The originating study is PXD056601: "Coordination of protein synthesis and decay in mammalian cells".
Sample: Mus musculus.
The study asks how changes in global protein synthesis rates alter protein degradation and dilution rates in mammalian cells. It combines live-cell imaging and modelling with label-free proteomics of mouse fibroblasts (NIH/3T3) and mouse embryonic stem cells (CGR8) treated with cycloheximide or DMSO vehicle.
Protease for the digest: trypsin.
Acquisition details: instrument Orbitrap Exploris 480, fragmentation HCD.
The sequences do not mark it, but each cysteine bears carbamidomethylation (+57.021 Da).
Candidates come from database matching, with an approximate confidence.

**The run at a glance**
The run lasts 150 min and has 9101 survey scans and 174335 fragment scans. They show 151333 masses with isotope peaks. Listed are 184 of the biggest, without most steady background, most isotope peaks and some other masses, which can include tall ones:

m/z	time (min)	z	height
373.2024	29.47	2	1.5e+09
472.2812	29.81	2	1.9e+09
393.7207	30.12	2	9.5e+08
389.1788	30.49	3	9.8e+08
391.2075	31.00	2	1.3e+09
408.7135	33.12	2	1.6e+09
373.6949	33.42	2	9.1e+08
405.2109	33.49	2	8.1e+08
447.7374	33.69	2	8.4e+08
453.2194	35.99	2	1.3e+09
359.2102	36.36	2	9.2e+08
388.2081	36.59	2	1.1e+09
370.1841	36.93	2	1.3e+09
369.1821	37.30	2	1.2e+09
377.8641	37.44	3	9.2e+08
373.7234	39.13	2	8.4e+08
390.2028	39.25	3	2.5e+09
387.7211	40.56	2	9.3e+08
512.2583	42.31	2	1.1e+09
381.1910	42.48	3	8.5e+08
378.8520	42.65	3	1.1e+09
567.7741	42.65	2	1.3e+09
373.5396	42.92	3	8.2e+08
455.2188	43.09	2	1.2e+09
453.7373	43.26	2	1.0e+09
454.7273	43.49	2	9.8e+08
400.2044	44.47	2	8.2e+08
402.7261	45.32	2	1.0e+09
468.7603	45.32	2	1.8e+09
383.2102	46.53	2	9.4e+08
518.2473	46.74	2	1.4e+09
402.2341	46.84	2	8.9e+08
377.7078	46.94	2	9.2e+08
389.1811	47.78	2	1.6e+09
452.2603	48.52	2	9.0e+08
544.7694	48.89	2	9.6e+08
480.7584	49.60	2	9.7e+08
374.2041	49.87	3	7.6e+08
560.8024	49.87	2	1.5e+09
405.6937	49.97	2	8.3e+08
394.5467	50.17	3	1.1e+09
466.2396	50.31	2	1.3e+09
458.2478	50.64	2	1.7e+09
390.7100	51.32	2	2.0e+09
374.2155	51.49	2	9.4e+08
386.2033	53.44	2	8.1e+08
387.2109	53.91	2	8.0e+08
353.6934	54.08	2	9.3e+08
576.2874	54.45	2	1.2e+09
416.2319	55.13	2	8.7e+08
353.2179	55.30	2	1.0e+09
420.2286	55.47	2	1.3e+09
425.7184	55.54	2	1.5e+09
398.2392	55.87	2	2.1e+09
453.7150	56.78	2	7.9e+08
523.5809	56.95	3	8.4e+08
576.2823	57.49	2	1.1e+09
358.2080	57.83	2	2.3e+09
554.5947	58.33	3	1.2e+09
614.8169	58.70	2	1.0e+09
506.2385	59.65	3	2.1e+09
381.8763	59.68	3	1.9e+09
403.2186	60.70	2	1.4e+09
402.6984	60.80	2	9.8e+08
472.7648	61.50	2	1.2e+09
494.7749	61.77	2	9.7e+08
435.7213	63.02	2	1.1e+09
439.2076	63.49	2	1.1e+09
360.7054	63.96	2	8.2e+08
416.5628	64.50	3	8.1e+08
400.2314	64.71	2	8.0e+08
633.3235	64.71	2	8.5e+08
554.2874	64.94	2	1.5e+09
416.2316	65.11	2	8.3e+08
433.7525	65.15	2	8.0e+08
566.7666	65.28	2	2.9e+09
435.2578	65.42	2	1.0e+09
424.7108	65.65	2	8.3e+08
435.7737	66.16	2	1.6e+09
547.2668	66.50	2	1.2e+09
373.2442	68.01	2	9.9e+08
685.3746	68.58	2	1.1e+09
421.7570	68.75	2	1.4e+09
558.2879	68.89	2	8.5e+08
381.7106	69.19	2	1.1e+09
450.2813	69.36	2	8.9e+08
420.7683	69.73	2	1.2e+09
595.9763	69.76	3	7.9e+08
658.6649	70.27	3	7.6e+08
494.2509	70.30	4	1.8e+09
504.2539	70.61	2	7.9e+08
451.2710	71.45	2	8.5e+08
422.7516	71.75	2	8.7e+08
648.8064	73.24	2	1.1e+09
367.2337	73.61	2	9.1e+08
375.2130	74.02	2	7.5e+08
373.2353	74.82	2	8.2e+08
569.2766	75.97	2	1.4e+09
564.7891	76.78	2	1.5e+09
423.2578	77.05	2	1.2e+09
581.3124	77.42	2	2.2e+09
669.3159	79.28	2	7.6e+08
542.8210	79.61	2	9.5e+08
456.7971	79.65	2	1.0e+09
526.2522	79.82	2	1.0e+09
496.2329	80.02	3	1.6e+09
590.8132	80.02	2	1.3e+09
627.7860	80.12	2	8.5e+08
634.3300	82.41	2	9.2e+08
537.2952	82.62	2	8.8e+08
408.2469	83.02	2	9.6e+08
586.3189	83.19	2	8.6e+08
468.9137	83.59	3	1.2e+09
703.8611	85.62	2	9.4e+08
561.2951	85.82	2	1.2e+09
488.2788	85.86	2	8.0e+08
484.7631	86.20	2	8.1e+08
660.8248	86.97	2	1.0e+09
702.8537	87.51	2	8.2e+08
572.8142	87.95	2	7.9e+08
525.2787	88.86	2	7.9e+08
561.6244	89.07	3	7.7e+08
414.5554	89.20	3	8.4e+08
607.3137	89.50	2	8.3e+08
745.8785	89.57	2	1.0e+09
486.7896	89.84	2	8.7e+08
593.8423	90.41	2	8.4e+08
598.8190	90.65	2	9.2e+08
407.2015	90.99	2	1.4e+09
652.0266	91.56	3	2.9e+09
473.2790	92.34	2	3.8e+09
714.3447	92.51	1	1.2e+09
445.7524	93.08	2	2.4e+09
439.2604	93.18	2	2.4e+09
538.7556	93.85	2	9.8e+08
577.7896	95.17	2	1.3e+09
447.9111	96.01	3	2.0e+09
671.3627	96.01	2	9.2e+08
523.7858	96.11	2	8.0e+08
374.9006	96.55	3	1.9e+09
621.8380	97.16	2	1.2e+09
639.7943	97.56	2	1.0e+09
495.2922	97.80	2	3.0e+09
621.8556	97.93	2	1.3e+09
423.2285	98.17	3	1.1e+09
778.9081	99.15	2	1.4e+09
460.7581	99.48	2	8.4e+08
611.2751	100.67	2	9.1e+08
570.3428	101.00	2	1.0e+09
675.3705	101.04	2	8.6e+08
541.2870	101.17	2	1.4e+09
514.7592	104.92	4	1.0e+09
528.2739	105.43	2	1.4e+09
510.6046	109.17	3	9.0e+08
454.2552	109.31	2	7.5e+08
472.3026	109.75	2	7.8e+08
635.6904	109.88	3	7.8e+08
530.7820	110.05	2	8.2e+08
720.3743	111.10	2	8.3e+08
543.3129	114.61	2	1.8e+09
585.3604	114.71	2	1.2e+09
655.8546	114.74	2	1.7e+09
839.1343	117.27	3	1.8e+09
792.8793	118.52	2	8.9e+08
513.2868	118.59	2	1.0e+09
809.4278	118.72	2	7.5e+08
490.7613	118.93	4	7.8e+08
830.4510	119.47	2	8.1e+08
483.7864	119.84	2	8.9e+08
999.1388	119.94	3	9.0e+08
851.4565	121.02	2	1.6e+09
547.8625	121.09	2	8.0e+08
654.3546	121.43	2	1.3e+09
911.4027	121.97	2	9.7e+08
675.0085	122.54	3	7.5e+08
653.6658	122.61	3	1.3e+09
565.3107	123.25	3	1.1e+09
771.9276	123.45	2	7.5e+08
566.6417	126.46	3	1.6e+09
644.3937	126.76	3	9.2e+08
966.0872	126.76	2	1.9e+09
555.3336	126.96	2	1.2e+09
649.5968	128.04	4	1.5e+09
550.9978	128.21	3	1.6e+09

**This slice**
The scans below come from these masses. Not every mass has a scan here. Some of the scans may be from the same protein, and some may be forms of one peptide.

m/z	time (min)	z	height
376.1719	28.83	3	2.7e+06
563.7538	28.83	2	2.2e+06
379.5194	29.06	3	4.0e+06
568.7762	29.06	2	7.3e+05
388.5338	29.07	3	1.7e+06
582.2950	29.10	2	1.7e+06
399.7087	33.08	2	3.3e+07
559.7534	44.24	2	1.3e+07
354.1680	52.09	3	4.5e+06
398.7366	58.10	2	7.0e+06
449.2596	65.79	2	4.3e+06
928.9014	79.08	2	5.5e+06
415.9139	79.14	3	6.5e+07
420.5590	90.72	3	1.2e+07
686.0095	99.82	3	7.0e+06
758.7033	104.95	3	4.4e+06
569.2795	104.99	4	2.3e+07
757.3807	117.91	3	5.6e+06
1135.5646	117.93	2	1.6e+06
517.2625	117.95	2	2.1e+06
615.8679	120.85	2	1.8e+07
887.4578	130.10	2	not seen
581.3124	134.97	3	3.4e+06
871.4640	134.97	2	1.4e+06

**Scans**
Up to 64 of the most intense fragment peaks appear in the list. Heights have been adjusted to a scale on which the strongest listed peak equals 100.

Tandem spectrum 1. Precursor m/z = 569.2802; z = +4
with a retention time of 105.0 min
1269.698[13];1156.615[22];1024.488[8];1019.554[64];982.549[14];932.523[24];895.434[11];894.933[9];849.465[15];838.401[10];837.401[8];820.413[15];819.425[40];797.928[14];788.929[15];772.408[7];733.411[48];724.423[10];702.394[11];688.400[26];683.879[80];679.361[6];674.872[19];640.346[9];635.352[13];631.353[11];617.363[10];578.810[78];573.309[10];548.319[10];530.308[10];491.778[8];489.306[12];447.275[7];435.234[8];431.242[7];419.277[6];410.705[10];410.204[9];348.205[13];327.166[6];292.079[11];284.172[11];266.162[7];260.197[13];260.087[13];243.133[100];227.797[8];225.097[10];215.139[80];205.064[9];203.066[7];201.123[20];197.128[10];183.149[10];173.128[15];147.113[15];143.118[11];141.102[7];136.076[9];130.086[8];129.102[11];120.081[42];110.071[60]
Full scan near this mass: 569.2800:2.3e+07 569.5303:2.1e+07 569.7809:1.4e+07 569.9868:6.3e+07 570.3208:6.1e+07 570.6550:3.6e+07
Fragment annotation: 147.113 y1+, 284.172 y2+, 431.242 y3+, 631.353 y5+, 702.394 y6+, 849.465 y7+, 894.933 y15++, 201.123 b2+, 129.102 y1-H2O+, 130.086 y1-NH3+, 266.162 y2-H2O+, 173.128 a2+, 110.071 imm H, 120.081 imm F, 895.434 y15++ isotope
Suggested sequence: ISDGINMNSHQEVFASLFHK
Estimated confidence: probable, 90%
Also possible: n/a
Likely also present: IEVPLHSLMAQTQLK (3+), giving 243.133 b2+, 260.197 y2+, 489.306 y4+, 617.363 y5+, 688.400 y6+, 932.523 y8+, 1019.554 y9+, 1156.615 y10+, 1269.698 y11+

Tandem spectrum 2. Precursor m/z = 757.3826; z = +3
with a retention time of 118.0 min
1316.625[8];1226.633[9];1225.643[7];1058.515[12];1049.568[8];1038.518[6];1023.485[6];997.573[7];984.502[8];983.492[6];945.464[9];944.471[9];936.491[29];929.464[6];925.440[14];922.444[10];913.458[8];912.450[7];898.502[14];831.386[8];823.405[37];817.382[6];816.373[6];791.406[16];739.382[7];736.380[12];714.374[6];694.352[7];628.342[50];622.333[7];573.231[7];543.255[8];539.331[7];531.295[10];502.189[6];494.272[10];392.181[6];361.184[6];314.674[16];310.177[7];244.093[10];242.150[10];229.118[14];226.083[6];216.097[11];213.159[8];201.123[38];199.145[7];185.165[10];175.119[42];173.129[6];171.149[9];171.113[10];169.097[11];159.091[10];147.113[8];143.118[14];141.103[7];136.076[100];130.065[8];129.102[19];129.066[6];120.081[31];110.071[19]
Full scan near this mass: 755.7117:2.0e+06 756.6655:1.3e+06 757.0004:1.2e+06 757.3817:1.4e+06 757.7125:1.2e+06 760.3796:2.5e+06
Fragment annotation: 175.119 y1+, 494.272 y4+, 622.333 y5+, 736.380 y6+, 823.405 y7+, 936.491 y8+, 1049.568 y9+, 171.113 b2+, 816.373 b8+, 929.464 b9+, 1316.625 b12-H2O+, 143.118 a2+, 136.076 imm Y
Suggested sequence: AVMNSQQGIEYILSNQGYVR
Estimated confidence: secure, 99%
Also possible: n/a

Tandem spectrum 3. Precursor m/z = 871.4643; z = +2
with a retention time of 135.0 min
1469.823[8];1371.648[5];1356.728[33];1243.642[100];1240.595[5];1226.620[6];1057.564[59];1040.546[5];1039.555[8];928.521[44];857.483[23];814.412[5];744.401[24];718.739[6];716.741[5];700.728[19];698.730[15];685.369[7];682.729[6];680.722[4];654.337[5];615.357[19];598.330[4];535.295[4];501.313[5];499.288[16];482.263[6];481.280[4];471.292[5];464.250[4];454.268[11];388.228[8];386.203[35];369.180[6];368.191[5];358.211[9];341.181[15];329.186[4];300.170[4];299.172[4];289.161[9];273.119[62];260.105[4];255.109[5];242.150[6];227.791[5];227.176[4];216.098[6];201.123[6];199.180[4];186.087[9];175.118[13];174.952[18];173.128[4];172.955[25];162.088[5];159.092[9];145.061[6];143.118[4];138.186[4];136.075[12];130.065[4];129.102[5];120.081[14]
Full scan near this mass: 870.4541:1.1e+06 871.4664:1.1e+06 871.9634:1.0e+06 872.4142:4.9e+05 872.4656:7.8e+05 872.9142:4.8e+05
Fragment annotation: 175.118 y1+, 289.161 y2+, 388.228 y3+, 501.313 y4+, 615.357 y5+, 744.401 y6+, 857.483 y7+, 928.521 y8+, 1057.564 y9+, 1243.642 y10+, 1356.728 y11+, 1469.823 y12+, 145.061 b2+, 273.119 b3+, 386.203 b4+, 499.288 b5+, 685.369 b6+, 814.412 b7+, 598.330 y5-NH3+, 1039.555 y9-H2O+, 1040.546 y9-NH3+, 1226.620 y10-NH3+, 255.109 b3-H2O+, 368.191 b4-H2O+, 369.180 b4-NH3+, 481.280 b5-H2O+, 482.263 b5-NH3+, 358.211 a4+, 471.292 a5+, 186.087 internal-GQ, 199.180 internal-LL-CO, 227.176 internal-LL, 242.150 internal-QL, 299.172 internal-GQL, 300.170 internal-LW, 159.092 imm W
Suggested sequence: SGQLLWEALENLVNR
Estimated confidence: secure, 99%
Also possible: n/a

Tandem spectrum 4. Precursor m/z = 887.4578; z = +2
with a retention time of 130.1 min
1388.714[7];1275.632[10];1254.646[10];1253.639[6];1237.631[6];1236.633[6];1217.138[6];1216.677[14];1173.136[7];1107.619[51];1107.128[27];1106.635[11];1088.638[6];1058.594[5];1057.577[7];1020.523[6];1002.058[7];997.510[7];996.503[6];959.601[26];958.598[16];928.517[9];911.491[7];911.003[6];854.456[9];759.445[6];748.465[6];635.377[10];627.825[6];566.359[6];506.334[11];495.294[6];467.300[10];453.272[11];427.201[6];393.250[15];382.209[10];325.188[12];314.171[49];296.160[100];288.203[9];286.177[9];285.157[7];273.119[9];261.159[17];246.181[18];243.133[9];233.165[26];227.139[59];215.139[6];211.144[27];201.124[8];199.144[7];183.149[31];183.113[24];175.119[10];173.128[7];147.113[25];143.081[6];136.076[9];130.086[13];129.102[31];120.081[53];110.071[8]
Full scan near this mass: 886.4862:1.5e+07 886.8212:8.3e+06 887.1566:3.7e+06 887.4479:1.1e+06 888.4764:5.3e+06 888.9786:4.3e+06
Fragment annotation: 175.119 y1+, 928.517 y8+, 1275.632 y10+, 1388.714 y11+, 273.119 b3+, 911.491 y8-NH3+
Suggested sequence: SGQLLW[Dioxidation]EALENLVNR
Estimated confidence: uncertain, 40%
Also possible: DDVDGAQNIGM[Oxidation]LGILVK (outside chance, 15%)
The evidence is split between these peptides.

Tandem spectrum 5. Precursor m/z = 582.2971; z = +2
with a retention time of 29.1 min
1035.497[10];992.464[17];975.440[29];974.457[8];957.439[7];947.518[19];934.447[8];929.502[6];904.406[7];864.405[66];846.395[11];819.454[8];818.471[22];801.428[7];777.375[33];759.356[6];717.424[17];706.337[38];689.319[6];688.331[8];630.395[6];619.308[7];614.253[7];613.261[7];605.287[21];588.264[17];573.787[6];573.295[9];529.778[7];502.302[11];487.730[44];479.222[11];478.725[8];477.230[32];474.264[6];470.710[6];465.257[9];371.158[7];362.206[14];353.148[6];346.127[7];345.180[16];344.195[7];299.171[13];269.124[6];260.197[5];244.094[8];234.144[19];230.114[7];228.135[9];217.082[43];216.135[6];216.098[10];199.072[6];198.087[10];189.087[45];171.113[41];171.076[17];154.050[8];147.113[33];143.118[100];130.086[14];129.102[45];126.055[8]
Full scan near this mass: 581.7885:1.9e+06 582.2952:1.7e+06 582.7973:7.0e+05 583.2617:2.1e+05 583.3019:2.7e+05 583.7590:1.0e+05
Fragment annotation: 147.113 y1+, 260.197 y2+, 502.302 y4+, 630.395 y5+, 717.424 y6+, 818.471 y7+, 947.518 y8+, 474.264 y8++, 217.082 b2+, 346.127 b3+, 904.406 b8+, 129.102 y1-H2O+, 130.086 y1-NH3+, 929.502 y8-H2O+, 465.257 y8-H2O++, 529.778 y9-H2O++, 199.072 b2-H2O+, 189.087 a2+, 573.295 precursor-H2O++, 573.787 precursor-NH3++
Suggested sequence: SEETSKNQIK
Estimated confidence: secure, 99%
Also possible: n/a

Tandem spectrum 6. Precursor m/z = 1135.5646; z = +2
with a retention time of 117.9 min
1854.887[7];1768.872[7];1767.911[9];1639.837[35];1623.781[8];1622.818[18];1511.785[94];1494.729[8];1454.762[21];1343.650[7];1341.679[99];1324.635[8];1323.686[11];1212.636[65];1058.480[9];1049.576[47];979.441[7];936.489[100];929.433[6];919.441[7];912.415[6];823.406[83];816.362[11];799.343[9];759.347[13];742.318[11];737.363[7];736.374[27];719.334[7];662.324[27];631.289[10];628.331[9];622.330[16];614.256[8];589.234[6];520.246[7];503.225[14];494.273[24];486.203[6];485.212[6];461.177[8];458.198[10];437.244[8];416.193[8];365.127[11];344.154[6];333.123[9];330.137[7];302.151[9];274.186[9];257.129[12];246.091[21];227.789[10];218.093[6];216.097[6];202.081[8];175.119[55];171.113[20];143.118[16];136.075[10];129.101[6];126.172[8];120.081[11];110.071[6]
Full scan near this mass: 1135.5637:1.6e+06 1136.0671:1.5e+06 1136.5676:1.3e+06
Same neutral mass as scan 2, at another charge and at about the same time. Shared peaks include scan 2's b8+, y1+, y4+, y5+, y6+, y7+, y8+ and y9+.
Fragment annotation: 175.119 y1+, 274.186 y2+, 437.244 y3+, 494.273 y4+, 622.330 y5+, 736.374 y6+, 823.406 y7+, 936.489 y8+, 1049.576 y9+, 1212.636 y10+, 1341.679 y11+, 1454.762 y12+, 1511.785 y13+, 1639.837 y14+, 1767.911 y15+, 171.113 b2+, 302.151 b3+, 416.193 b4+, 503.225 b5+, 631.289 b6+, 759.347 b7+, 816.362 b8+, 929.433 b9+, 1058.480 b10+, 719.334 y6-NH3+, 1323.686 y11-H2O+, 1324.635 y11-NH3+, 1494.729 y13-NH3+, 1622.818 y14-NH3+, 919.441 y16-NH3++, 485.212 b5-H2O+, 486.203 b5-NH3+, 614.256 b6-NH3+, 742.318 b7-NH3+, 799.343 b8-NH3+, 912.415 b9-NH3+, 143.118 a2+, 202.081 internal-NS, 216.097 internal-SQ, 246.091 internal-MN, 333.123 internal-MNS, 344.154 internal-SQQ, 458.198 internal-NSQQ, 461.177 internal-MNSQ, 136.075 imm Y
Suggested sequence: AVMNSQQGIEYILSNQGYVR
Estimated confidence: secure, 99%
Also possible: n/a

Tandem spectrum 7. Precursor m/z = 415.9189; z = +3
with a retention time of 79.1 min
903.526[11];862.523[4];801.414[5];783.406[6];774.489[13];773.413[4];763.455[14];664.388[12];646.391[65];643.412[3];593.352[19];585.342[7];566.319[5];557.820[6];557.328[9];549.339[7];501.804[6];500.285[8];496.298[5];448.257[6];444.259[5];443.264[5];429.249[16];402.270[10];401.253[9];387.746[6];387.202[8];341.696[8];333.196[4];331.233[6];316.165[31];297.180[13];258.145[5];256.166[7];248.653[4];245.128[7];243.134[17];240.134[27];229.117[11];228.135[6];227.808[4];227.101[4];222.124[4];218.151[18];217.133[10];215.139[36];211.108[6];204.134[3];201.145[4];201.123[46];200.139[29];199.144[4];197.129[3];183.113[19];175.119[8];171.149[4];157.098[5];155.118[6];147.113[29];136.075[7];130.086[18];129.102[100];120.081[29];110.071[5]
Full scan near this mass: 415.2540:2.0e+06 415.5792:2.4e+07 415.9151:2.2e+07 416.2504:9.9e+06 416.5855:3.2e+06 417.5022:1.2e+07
Fragment annotation: 175.119 y1+, 496.298 y4+, 248.653 y4++, 593.352 y5+, 297.180 y5++, 664.388 y6+, 763.455 y7+, 862.523 y8+, 228.135 b2+, 444.259 b9++, 211.108 b2-NH3+, 200.139 a2+, 110.071 imm H
Suggested sequence: NLGVVVAPHALR
Estimated confidence: secure, 99%
Also possible: n/a

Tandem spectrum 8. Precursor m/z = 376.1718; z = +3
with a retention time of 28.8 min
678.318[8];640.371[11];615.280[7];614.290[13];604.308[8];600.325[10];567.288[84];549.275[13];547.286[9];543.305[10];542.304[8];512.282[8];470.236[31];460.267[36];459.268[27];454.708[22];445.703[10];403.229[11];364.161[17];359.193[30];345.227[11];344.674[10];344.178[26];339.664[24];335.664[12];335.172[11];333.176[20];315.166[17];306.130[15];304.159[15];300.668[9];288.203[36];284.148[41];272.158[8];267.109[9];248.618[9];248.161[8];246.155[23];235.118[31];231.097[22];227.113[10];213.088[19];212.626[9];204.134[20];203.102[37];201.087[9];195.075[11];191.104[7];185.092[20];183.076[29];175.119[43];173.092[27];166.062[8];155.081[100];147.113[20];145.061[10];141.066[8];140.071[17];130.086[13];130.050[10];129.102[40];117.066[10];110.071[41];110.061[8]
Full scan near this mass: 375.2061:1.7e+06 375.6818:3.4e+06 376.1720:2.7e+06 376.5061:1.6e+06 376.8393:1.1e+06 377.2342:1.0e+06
Fragment annotation: 147.113 y1+, 204.134 y2+, 333.176 y3+, 470.236 y4+, 567.288 y5+, 284.148 y5++, 201.087 b2+, 129.102 y1-H2O+, 130.086 y1-NH3+, 315.166 y3-H2O+, 549.275 y5-H2O+, 678.318 y6-H2O+, 339.664 y6-H2O++, 454.708 y8-H2O++, 183.076 b2-H2O+, 173.092 a2+, 364.161 internal-EPH, 110.071 imm H
Suggested sequence: EAETEPHEGK
Estimated confidence: secure, 99%
Also possible: n/a

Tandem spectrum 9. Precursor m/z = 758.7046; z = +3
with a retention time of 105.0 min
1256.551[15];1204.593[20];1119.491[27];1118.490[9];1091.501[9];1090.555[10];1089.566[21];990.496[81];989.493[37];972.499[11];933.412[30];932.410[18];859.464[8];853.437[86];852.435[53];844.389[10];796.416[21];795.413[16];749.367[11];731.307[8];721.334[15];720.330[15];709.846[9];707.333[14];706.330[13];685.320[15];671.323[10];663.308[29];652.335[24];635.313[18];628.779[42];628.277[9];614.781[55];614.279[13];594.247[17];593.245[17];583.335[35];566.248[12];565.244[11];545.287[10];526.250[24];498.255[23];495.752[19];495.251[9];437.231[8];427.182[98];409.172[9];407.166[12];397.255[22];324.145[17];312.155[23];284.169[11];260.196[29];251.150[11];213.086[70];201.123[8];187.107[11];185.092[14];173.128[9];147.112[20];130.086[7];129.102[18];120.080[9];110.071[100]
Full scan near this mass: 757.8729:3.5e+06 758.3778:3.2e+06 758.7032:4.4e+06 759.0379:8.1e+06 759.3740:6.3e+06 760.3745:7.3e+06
The same neutral mass as scan 1, in a different charge state and at about the same time. Recurring here: scan 1's b2+, y1+ and y2+.
Fragment annotation: 147.112 y1+, 284.169 y2+, 201.123 b2+, 932.410 b9+, 129.102 y1-H2O+, 130.086 y1-NH3+, 173.128 a2+, 110.071 imm H, 120.080 imm F
Suggested sequence: ISDGINMNSHQEVFASLFHK
Estimated confidence: uncertain, 60%
Also possible: n/a

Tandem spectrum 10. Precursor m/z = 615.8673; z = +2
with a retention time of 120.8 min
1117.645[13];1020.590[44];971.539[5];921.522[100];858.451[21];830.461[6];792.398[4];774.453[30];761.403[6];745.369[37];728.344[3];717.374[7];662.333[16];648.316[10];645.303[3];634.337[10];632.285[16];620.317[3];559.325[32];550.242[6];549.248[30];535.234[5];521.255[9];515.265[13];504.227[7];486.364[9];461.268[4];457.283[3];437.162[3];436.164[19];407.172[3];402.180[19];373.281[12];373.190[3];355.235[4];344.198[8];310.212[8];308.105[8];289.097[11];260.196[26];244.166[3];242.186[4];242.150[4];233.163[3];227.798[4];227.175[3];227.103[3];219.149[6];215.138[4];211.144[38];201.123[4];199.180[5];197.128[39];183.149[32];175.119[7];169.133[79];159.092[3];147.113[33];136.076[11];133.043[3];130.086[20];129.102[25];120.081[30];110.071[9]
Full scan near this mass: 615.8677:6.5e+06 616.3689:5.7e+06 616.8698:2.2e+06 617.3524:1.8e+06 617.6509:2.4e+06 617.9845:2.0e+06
Fragment annotation: 147.113 y1+, 260.196 y2+, 373.281 y3+, 486.364 y4+, 774.453 y6+, 921.522 y7+, 461.268 y7++, 1020.590 y8+, 1117.645 y9+, 559.325 y9++, 211.144 b2+, 310.212 b3+, 457.283 b4+, 745.369 b6+, 858.451 b7+, 971.539 b8+, 129.102 y1-H2O+, 130.086 y1-NH3+, 242.186 y2-H2O+, 728.344 b6-NH3+, 183.149 a2+, 717.374 a6+, 830.461 a7+, 169.133 internal-PV-CO, 197.128 internal-PV, 199.180 internal-LI-CO, 227.175 internal-LI, 242.150 internal-QL, 289.097 internal-CQ, 308.105 internal-FC, 344.198 internal-PVF, 355.235 internal-QLI, 402.180 internal-CQL, 407.172 internal-VFC, 436.164 internal-FCQ, 504.227 internal-PVFC, 515.265 internal-CQLI, 535.234 internal-VFCQ, 549.248 internal-FCQL, 632.285 internal-PVFCQ, 120.081 imm F, 133.043 imm C(cam)
Suggested sequence: LPVFCQLILK
Estimated confidence: secure, 99%
Also possible: n/a

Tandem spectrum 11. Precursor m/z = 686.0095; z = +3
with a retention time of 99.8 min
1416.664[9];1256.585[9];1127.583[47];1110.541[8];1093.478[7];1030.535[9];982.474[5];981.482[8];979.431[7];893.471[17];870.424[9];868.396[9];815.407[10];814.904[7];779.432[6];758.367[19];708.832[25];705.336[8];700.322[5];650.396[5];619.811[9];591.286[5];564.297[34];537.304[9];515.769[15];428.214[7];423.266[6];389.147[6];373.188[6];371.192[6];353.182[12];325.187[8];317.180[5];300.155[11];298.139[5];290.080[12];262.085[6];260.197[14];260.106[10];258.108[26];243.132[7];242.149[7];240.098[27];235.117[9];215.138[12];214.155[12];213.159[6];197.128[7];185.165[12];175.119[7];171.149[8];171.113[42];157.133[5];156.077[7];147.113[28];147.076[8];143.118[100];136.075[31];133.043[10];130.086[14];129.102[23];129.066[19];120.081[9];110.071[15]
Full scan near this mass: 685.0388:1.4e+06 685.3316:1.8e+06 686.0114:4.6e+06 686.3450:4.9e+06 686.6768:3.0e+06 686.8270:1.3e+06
Fragment annotation: 147.113 y1+, 260.197 y2+, 537.304 y4+, 779.432 y6+, 893.471 y7+, 1030.535 y8+, 515.769 y8++, 1127.583 y9+, 564.297 y9++, 1416.664 y11+, 708.832 y11++, 758.367 y12++, 814.904 y13++, 171.113 b2+, 300.155 b3+, 428.214 b4+, 129.102 y1-H2O+, 130.086 y1-NH3+, 317.180 y5-NH3++, 619.811 y10-H2O++, 700.322 y11-NH3++, 870.424 y14-NH3++, 143.118 a2+, 185.165 internal-IV-CO, 213.159 internal-IV, 214.155 internal-QI-CO, 215.138 internal-LE-CO, 235.117 internal-PH, 240.098 internal-EQ-H2O, 242.149 internal-QI, 243.132 internal-LE, 258.108 internal-EQ, 260.106 internal-VC, 262.085 internal-CE-CO, 290.080 internal-CE, 353.182 internal-LEQ-H2O, 371.192 internal-LEQ, 373.188 internal-IVC, 389.147 internal-VCE, 591.286 internal-PHNEI, 705.336 internal-PHNEIN, 110.071 imm H, 133.043 imm C(cam), 136.075 imm Y, 815.407 y13++ isotope
Suggested sequence: GLEQIVCEPHNEINYLK
Estimated confidence: secure, 99%
Also possible: n/a

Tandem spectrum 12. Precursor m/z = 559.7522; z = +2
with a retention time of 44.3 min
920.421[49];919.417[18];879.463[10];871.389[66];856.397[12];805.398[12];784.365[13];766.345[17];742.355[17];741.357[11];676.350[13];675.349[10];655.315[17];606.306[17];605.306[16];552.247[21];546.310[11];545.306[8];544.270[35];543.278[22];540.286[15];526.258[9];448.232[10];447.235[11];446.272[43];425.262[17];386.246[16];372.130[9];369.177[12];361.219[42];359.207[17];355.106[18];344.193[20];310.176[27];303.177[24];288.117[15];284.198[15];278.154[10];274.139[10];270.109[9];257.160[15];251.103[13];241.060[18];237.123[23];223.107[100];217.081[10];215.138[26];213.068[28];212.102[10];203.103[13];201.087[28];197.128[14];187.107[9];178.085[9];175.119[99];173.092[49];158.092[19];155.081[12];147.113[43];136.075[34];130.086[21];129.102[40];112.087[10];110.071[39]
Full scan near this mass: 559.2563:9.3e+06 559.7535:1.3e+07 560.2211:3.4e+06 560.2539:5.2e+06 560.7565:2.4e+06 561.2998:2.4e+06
Fragment annotation: 175.119 y1+, 303.177 y2+, 545.306 y4+, 201.087 b2+, 158.092 y1-NH3+, 173.092 a2+, 288.117 a3+, 112.087 imm R-NH3
Suggested sequence: AEDEEELQR
Estimated confidence: probable, 95%
Also possible: n/a

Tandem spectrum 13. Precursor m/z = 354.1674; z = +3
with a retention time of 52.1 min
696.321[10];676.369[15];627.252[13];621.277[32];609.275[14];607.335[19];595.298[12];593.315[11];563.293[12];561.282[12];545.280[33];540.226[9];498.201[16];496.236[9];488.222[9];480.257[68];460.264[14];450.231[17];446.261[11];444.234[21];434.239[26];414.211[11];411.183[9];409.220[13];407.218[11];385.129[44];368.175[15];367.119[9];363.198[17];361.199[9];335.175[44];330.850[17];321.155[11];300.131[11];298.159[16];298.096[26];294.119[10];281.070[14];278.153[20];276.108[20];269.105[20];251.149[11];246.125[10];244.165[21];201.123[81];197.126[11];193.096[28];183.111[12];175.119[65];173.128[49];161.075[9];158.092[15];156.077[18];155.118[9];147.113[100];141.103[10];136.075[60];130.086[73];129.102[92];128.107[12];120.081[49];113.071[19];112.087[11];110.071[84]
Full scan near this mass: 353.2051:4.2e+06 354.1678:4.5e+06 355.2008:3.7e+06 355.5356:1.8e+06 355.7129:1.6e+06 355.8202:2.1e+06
Fragment annotation: 147.113 y1+, 278.153 y2+, 335.175 y3+, 434.239 y4+, 676.369 y6+, 407.218 y7++, 385.129 b3+, 627.252 b5+, 129.102 y1-H2O+, 130.086 y1-NH3+, 545.280 y5-H2O+, 367.119 b3-H2O+, 411.183 internal-CHL, 540.226 internal-CHLE, 110.071 imm H
Suggested sequence: SCHLEVGMK
Estimated confidence: secure, 99%
Also possible: n/a

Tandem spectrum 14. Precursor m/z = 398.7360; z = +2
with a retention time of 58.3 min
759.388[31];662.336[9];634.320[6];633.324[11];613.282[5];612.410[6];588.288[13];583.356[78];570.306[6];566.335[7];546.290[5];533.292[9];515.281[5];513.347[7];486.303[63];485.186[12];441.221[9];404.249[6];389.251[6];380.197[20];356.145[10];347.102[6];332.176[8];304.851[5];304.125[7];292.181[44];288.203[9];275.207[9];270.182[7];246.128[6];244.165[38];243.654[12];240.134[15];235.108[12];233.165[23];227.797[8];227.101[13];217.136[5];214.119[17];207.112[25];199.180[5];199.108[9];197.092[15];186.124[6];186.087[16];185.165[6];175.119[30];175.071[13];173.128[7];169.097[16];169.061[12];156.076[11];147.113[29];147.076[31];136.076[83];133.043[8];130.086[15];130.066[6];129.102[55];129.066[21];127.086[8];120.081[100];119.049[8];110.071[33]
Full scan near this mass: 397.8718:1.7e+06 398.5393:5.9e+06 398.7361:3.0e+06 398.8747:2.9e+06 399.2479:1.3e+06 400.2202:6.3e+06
Fragment annotation: 175.119 y1+, 288.203 y2+, 389.251 y3+, 486.303 y4+, 243.654 y4++, 583.356 y5+, 292.181 y5++, 214.119 b2+, 566.335 y5-NH3+, 197.092 b2-NH3+, 186.124 a2+
Suggested sequence: VNPPTLR
Estimated confidence: secure, 99%
Also possible: n/a
Likely also present: SSFLPEEEKK (3+), giving 147.113 y1+, 175.071 b2+, 275.207 y2+, 404.249 y3+, 533.292 y4+, 662.336 y5+, 759.388 y6+

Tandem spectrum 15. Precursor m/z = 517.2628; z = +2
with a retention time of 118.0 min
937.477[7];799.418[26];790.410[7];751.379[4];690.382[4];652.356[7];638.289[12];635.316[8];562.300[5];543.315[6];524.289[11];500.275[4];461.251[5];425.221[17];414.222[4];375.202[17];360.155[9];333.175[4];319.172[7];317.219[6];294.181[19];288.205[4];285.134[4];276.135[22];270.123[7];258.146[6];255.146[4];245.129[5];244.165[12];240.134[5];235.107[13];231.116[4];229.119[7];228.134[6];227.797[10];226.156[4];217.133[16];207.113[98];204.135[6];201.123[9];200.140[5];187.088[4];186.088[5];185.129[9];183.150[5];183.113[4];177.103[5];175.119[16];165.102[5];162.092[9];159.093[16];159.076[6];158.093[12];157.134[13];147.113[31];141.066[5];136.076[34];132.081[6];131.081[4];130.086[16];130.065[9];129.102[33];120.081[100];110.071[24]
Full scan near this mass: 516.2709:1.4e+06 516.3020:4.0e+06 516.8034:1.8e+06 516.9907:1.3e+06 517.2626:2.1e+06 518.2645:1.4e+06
Fragment annotation: 147.113 y1+, 294.181 y2+, 425.221 y3+, 524.289 y4+, 799.418 y6+, 235.107 b2+, 129.102 y1-H2O+, 130.086 y1-NH3+, 635.316 y5-NH3+, 207.113 a2+, 200.140 internal-QV-CO, 228.134 internal-QV, 231.116 internal-VM, 276.135 internal-FQ, 375.202 internal-FQV, 120.081 imm F
Suggested sequence: SFFQVMFK
Estimated confidence: secure, 99%
Also possible: n/a

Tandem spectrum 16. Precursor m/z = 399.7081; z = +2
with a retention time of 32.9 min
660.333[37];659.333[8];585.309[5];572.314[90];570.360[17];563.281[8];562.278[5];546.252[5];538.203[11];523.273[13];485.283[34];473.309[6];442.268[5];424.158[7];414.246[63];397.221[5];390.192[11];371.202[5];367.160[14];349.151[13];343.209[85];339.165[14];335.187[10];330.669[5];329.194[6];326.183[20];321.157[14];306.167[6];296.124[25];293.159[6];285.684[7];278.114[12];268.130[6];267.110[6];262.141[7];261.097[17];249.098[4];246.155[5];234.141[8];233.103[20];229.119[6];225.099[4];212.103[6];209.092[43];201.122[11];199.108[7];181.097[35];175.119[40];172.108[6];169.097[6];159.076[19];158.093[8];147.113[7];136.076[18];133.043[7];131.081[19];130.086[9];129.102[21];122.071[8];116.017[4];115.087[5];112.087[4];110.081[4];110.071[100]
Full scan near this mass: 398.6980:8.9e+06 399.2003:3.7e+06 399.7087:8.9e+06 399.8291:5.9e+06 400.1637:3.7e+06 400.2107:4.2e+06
Fragment annotation: 175.119 y1+, 246.155 y2+, 343.209 y3+, 414.246 y4+, 485.283 y5+, 572.314 y6+, 335.187 y7++, 158.093 y1-NH3+, 326.183 y3-NH3+, 397.221 y4-NH3+, 209.092 b2-H2O+, 296.124 b3-H2O+, 367.160 b4-H2O+, 199.108 a2+, 131.081 internal-SA-CO, 159.076 internal-SA, 169.097 internal-AP, 112.087 imm R-NH3
Suggested sequence: EPSAAPAR
Estimated confidence: secure, 99%
Also possible: n/a

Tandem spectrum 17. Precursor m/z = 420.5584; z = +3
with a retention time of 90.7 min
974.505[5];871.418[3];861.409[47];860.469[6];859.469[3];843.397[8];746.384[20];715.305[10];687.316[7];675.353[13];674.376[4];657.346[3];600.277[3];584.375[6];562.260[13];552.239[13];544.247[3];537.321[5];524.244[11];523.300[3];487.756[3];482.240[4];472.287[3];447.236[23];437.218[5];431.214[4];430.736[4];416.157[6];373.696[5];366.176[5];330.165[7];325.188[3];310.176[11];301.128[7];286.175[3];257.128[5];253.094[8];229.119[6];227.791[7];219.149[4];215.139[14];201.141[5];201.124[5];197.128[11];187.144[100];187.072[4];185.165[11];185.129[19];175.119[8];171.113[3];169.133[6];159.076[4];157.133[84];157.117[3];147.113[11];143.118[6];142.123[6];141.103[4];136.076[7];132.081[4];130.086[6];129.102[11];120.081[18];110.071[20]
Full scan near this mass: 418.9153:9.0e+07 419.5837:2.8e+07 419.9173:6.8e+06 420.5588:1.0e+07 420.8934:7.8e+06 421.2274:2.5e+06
Fragment annotation: 147.113 y1+, 310.176 y2+, 447.236 y3+, 562.260 y4+, 675.353 y5+, 746.384 y6+, 373.696 y6++, 861.409 y7+, 431.214 y7++, 974.505 y8+, 487.756 y8++, 185.129 b2+, 286.175 b3+, 129.102 y1-H2O+, 130.086 y1-NH3+, 544.247 y4-H2O+, 657.346 y5-H2O+, 843.397 y7-H2O+, 157.133 a2+, 159.076 internal-DA-CO, 187.072 internal-DA, 187.144 internal-LT-CO, 197.128 internal-LT-H2O, 201.124 internal-LD-CO, 215.139 internal-LT, 229.119 internal-LD, 253.094 internal-DH, 301.128 internal-HY, 330.165 internal-TLD, 366.176 internal-LDH, 416.157 internal-DHY, 437.218 internal-ALDH, 110.071 imm H, 136.076 imm Y
Suggested sequence: ALTLDALDHYK
Estimated confidence: secure, 99%
Also possible: n/a

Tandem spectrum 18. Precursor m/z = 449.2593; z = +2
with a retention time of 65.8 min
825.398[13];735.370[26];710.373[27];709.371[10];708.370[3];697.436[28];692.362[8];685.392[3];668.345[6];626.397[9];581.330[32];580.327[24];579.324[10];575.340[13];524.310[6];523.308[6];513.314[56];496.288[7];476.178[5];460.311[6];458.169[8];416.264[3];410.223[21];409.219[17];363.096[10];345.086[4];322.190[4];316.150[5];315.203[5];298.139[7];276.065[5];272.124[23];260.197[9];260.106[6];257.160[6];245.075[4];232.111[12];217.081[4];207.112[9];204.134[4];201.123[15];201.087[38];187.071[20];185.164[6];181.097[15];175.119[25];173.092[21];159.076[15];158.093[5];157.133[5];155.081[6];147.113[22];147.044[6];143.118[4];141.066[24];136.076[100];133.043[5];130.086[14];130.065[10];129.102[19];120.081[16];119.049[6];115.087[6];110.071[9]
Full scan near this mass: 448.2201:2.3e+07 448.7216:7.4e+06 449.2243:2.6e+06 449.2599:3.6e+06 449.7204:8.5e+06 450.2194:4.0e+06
Fragment annotation: 175.119 y1+, 416.264 y3+, 513.314 y4+, 257.160 y4++, 626.397 y5+, 697.436 y6+, 201.087 b2+, 272.124 b3+, 158.093 y1-NH3+, 496.288 y4-NH3+, 173.092 a2+
Suggested sequence: AEALPLQR
Estimated confidence: secure, 99%
Also possible: n/a

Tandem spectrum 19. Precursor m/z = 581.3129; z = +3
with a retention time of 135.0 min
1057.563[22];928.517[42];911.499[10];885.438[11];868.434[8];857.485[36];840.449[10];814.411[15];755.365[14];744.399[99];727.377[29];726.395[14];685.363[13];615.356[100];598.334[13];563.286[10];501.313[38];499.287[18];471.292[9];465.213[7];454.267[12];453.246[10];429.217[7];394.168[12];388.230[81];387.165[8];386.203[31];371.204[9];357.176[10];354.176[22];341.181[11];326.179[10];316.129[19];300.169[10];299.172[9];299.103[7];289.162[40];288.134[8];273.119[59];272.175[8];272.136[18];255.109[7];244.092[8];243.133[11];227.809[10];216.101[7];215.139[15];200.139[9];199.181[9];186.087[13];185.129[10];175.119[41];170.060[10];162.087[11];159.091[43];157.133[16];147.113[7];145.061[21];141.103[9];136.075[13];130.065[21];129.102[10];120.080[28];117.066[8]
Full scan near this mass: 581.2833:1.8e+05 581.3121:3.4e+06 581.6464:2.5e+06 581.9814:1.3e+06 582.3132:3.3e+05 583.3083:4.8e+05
The same neutral mass as scan 3, at another charge and at about the same time. Shared peaks include scan 3's y2+, y3+, y4+, y5+, y6+, y7+, y8+ and y9+.
Fragment annotation: 175.119 y1+, 289.162 y2+, 388.230 y3+, 501.313 y4+, 615.356 y5+, 744.399 y6+, 857.485 y7+, 928.517 y8+, 1057.563 y9+, 145.061 b2+, 273.119 b3+, 386.203 b4+, 499.287 b5+, 685.363 b6+, 814.411 b7+, 885.438 b8+, 272.136 y2-NH3+, 371.204 y3-NH3+, 598.334 y5-NH3+, 726.395 y6-H2O+, 727.377 y6-NH3+, 840.449 y7-NH3+, 911.499 y8-NH3+, 255.109 b3-H2O+, 117.066 a2+, 471.292 a5+, 157.133 internal-AL-CO, 185.129 internal-AL, 186.087 internal-GQ, 215.139 internal-LE-CO, 243.133 internal-LE, 244.092 internal-EN, 272.175 internal-LW-CO, 288.134 internal-WE-CO, 299.172 internal-GQL, 300.169 internal-LW, 316.129 internal-WE, 357.176 internal-LEN, 387.165 internal-WEA, 159.091 imm W
Suggested sequence: SGQLLWEALENLVNR
Estimated confidence: secure, 99%
Also possible: n/a

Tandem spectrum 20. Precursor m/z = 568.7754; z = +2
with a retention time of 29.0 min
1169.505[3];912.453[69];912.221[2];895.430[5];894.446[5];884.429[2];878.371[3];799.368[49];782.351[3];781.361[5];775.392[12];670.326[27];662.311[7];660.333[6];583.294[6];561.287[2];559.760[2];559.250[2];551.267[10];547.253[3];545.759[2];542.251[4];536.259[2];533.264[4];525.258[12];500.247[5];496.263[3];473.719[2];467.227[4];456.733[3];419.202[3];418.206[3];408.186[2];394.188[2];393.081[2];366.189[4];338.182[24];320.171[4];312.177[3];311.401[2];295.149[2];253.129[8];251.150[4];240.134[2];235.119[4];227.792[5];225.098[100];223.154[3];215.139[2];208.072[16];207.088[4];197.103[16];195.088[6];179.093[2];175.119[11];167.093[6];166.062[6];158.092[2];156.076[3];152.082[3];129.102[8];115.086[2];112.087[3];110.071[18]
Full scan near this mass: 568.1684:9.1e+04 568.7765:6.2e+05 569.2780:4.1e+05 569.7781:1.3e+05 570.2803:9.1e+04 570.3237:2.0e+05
Fragment annotation: 156.076 y1+, 253.129 y2+, 496.263 y4+, 583.294 y5+, 670.326 y6+, 799.368 y7+, 912.453 y8+, 456.733 y8++, 525.258 y9++, 225.098 b2+, 338.182 b3+, 467.227 b4+, 884.429 b8+, 235.119 y2-H2O+, 781.361 y7-H2O+, 894.446 y8-H2O+, 895.430 y8-NH3+, 207.088 b2-H2O+, 320.171 b3-H2O+, 197.103 a2+, 223.154 internal-HL-CO, 251.150 internal-HL, 418.206 internal-SSSR, 110.071 imm H, 112.087 imm R-NH3
Suggested sequence: SHLESSSRPH
Estimated confidence: secure, 99%
Also possible: n/a

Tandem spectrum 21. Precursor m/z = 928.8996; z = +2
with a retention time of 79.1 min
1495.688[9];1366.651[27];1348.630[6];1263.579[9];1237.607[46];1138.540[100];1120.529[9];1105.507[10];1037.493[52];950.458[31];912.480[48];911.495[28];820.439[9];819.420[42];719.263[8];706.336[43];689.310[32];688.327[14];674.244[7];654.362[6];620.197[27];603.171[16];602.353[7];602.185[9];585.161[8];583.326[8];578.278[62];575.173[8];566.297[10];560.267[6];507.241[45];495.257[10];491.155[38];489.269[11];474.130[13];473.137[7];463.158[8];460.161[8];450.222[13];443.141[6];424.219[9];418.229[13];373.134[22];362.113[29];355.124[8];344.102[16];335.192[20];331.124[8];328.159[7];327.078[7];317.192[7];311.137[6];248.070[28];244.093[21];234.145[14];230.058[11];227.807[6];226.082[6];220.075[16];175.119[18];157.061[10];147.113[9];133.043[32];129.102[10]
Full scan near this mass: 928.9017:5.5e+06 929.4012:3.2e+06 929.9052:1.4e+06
Fragment annotation: 147.113 y1+, 234.145 y2+, 335.192 y3+, 450.222 y4+, 507.241 y5+, 578.278 y6+, 706.336 y7+, 819.420 y8+, 950.458 y9+, 1037.493 y10+, 1138.540 y11+, 1237.607 y12+, 1366.651 y13+, 1495.688 y14+, 248.070 b2+, 362.113 b3+, 491.155 b4+, 620.197 b5+, 719.263 b6+, 129.102 y1-H2O+, 560.267 y6-H2O+, 688.327 y7-H2O+, 689.310 y7-NH3+, 1120.529 y11-H2O+, 1348.630 y13-H2O+, 230.058 b2-H2O+, 344.102 b3-H2O+, 474.130 b4-NH3+, 602.185 b5-H2O+, 603.171 b5-NH3+, 133.043 a1+, 220.075 a2+, 463.158 a4+, 226.082 internal-NE-H2O, 244.093 internal-NE, 331.124 internal-SNE, 355.124 internal-NEE-H2O, 373.134 internal-NEE
Suggested sequence: CSNEEVTSMIQAGDTSK
Estimated confidence: secure, 99%
Also possible: n/a

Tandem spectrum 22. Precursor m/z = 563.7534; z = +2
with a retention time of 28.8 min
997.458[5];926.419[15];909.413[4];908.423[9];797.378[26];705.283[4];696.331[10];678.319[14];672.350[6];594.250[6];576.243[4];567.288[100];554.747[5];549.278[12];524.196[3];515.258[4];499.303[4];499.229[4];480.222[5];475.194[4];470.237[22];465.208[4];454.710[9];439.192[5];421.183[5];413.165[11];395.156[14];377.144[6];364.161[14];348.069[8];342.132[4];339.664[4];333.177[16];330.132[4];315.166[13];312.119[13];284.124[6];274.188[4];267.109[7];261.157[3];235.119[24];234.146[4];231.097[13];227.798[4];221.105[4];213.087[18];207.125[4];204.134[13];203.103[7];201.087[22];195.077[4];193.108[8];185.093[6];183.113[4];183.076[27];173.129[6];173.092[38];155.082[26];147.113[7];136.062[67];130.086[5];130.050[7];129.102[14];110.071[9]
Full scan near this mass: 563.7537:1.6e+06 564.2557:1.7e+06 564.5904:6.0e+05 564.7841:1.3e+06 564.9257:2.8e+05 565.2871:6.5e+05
Same neutral mass as scan 8, at another charge and at about the same time. Recurring here: that scan's b2+, y1+, y2+, y3+, y4+ and y5+.
Fragment annotation: 147.113 y1+, 204.134 y2+, 333.177 y3+, 470.237 y4+, 567.288 y5+, 696.331 y6+, 797.378 y7+, 926.419 y8+, 997.458 y9+, 499.229 y9++, 201.087 b2+, 330.132 b3+, 129.102 y1-H2O+, 130.086 y1-NH3+, 315.166 y3-H2O+, 549.278 y5-H2O+, 678.319 y6-H2O+, 339.664 y6-H2O++, 454.710 y8-H2O++, 183.076 b2-H2O+, 312.119 b3-H2O+, 413.165 b4-H2O+, 173.092 a2+, 554.747 precursor-H2O++, 203.103 internal-ET-CO, 207.125 internal-PH-CO, 213.087 internal-ET-H2O, 231.097 internal-ET, 235.119 internal-PH, 267.109 internal-HE, 364.161 internal-EPH, 421.183 internal-PHEG, 465.208 internal-TEPH, 110.071 imm H
Suggested sequence: EAETEPHEGK
Estimated confidence: secure, 99%
Also possible: n/a

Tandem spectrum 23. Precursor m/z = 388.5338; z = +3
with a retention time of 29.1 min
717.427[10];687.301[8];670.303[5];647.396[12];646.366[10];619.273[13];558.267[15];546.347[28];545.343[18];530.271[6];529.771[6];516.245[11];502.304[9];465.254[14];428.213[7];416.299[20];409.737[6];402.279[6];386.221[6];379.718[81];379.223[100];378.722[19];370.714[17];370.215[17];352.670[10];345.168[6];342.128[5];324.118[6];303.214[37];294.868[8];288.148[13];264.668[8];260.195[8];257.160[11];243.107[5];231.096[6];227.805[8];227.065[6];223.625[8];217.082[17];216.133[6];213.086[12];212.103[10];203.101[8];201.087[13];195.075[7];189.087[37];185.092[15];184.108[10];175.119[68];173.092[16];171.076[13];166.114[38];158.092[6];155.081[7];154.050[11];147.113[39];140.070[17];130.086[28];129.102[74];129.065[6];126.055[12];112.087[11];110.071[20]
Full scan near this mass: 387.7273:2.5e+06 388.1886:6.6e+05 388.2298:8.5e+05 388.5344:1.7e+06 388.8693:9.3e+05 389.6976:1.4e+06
The same neutral mass as scan 5, in a different charge state and at about the same time. Recurring here: scan 5's b2+, y1+, y2+, y4+ and y6+.
Fragment annotation: 147.113 y1+, 260.195 y2+, 502.304 y4+, 717.427 y6+, 409.737 y7++, 217.082 b2+, 129.102 y1-H2O+, 130.086 y1-NH3+, 465.254 y8-H2O++, 529.771 y9-H2O++, 530.271 y9-NH3++, 189.087 a2+
Suggested sequence: SEETSKNQIK
Estimated confidence: secure, 99%
Also possible: n/a

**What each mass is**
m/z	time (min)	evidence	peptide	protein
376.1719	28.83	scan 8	EAETEPHEGK	Bud31
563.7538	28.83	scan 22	EAETEPHEGK	Bud31
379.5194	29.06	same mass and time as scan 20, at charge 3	SHLESSSRPH	Uck1
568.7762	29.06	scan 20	SHLESSSRPH	Uck1
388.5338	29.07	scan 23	SEETSKNQIK	Ube2k
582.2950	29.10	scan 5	SEETSKNQIK	Ube2k
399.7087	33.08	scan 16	EPSAAPAR	Inf2
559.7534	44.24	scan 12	AEDEEELQR	Inf2
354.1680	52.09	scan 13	SCHLEVGMK	Mrpl9
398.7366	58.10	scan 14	VNPPTLR	Inf2
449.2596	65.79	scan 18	AEALPLQR	Itga6
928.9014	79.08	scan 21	CSNEEVTSMIQAGDTSK	Inf2
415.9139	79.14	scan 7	NLGVVVAPHALR	Mrpl9
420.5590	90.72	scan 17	ALTLDALDHYK	Inf2
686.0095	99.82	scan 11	GLEQIVCEPHNEINYLK	Itga6
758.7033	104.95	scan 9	ISDGINMNSHQEVFASLFHK (uncertain)	Inf2, if the peptide is right
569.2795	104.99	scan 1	ISDGINMNSHQEVFASLFHK	Inf2
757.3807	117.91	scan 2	AVMNSQQGIEYILSNQGYVR	Inf2
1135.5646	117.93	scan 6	AVMNSQQGIEYILSNQGYVR	Inf2
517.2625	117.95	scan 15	SFFQVMFK	Rcl1
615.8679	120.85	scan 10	LPVFCQLILK	Inf2
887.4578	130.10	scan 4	SGQLLW[Dioxidation]EALENLVNR (only a guess)	Inf2, if the peptide is right
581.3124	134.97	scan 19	SGQLLWEALENLVNR	Inf2
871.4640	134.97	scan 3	SGQLLWEALENLVNR	Inf2

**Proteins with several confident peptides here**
- Scans 1, 2, 3, 6, 10, 12, 14, 16, 17, 19 and 21: 9 peptides of Inverted formin-2 (Inf2, Q0GNC1). These scans cover residues 107-126, 159-169, 253-281, 307-321, 592-598, 650-657, 683-699 and 787-796 of its 1273 residues. Scans 4 and 9 may belong here too.
- Scans 7 and 13: 2 peptides of Large ribosomal subunit protein bL9m (Mrpl9, Q99N94). These scans cover residues 166-174 and 193-204 of its 265 residues.
- Scans 11 and 18: 2 peptides of Integrin alpha-6 (Itga6, Q61739). These scans cover residues 69-76 and 875-891 of its 1091 residues.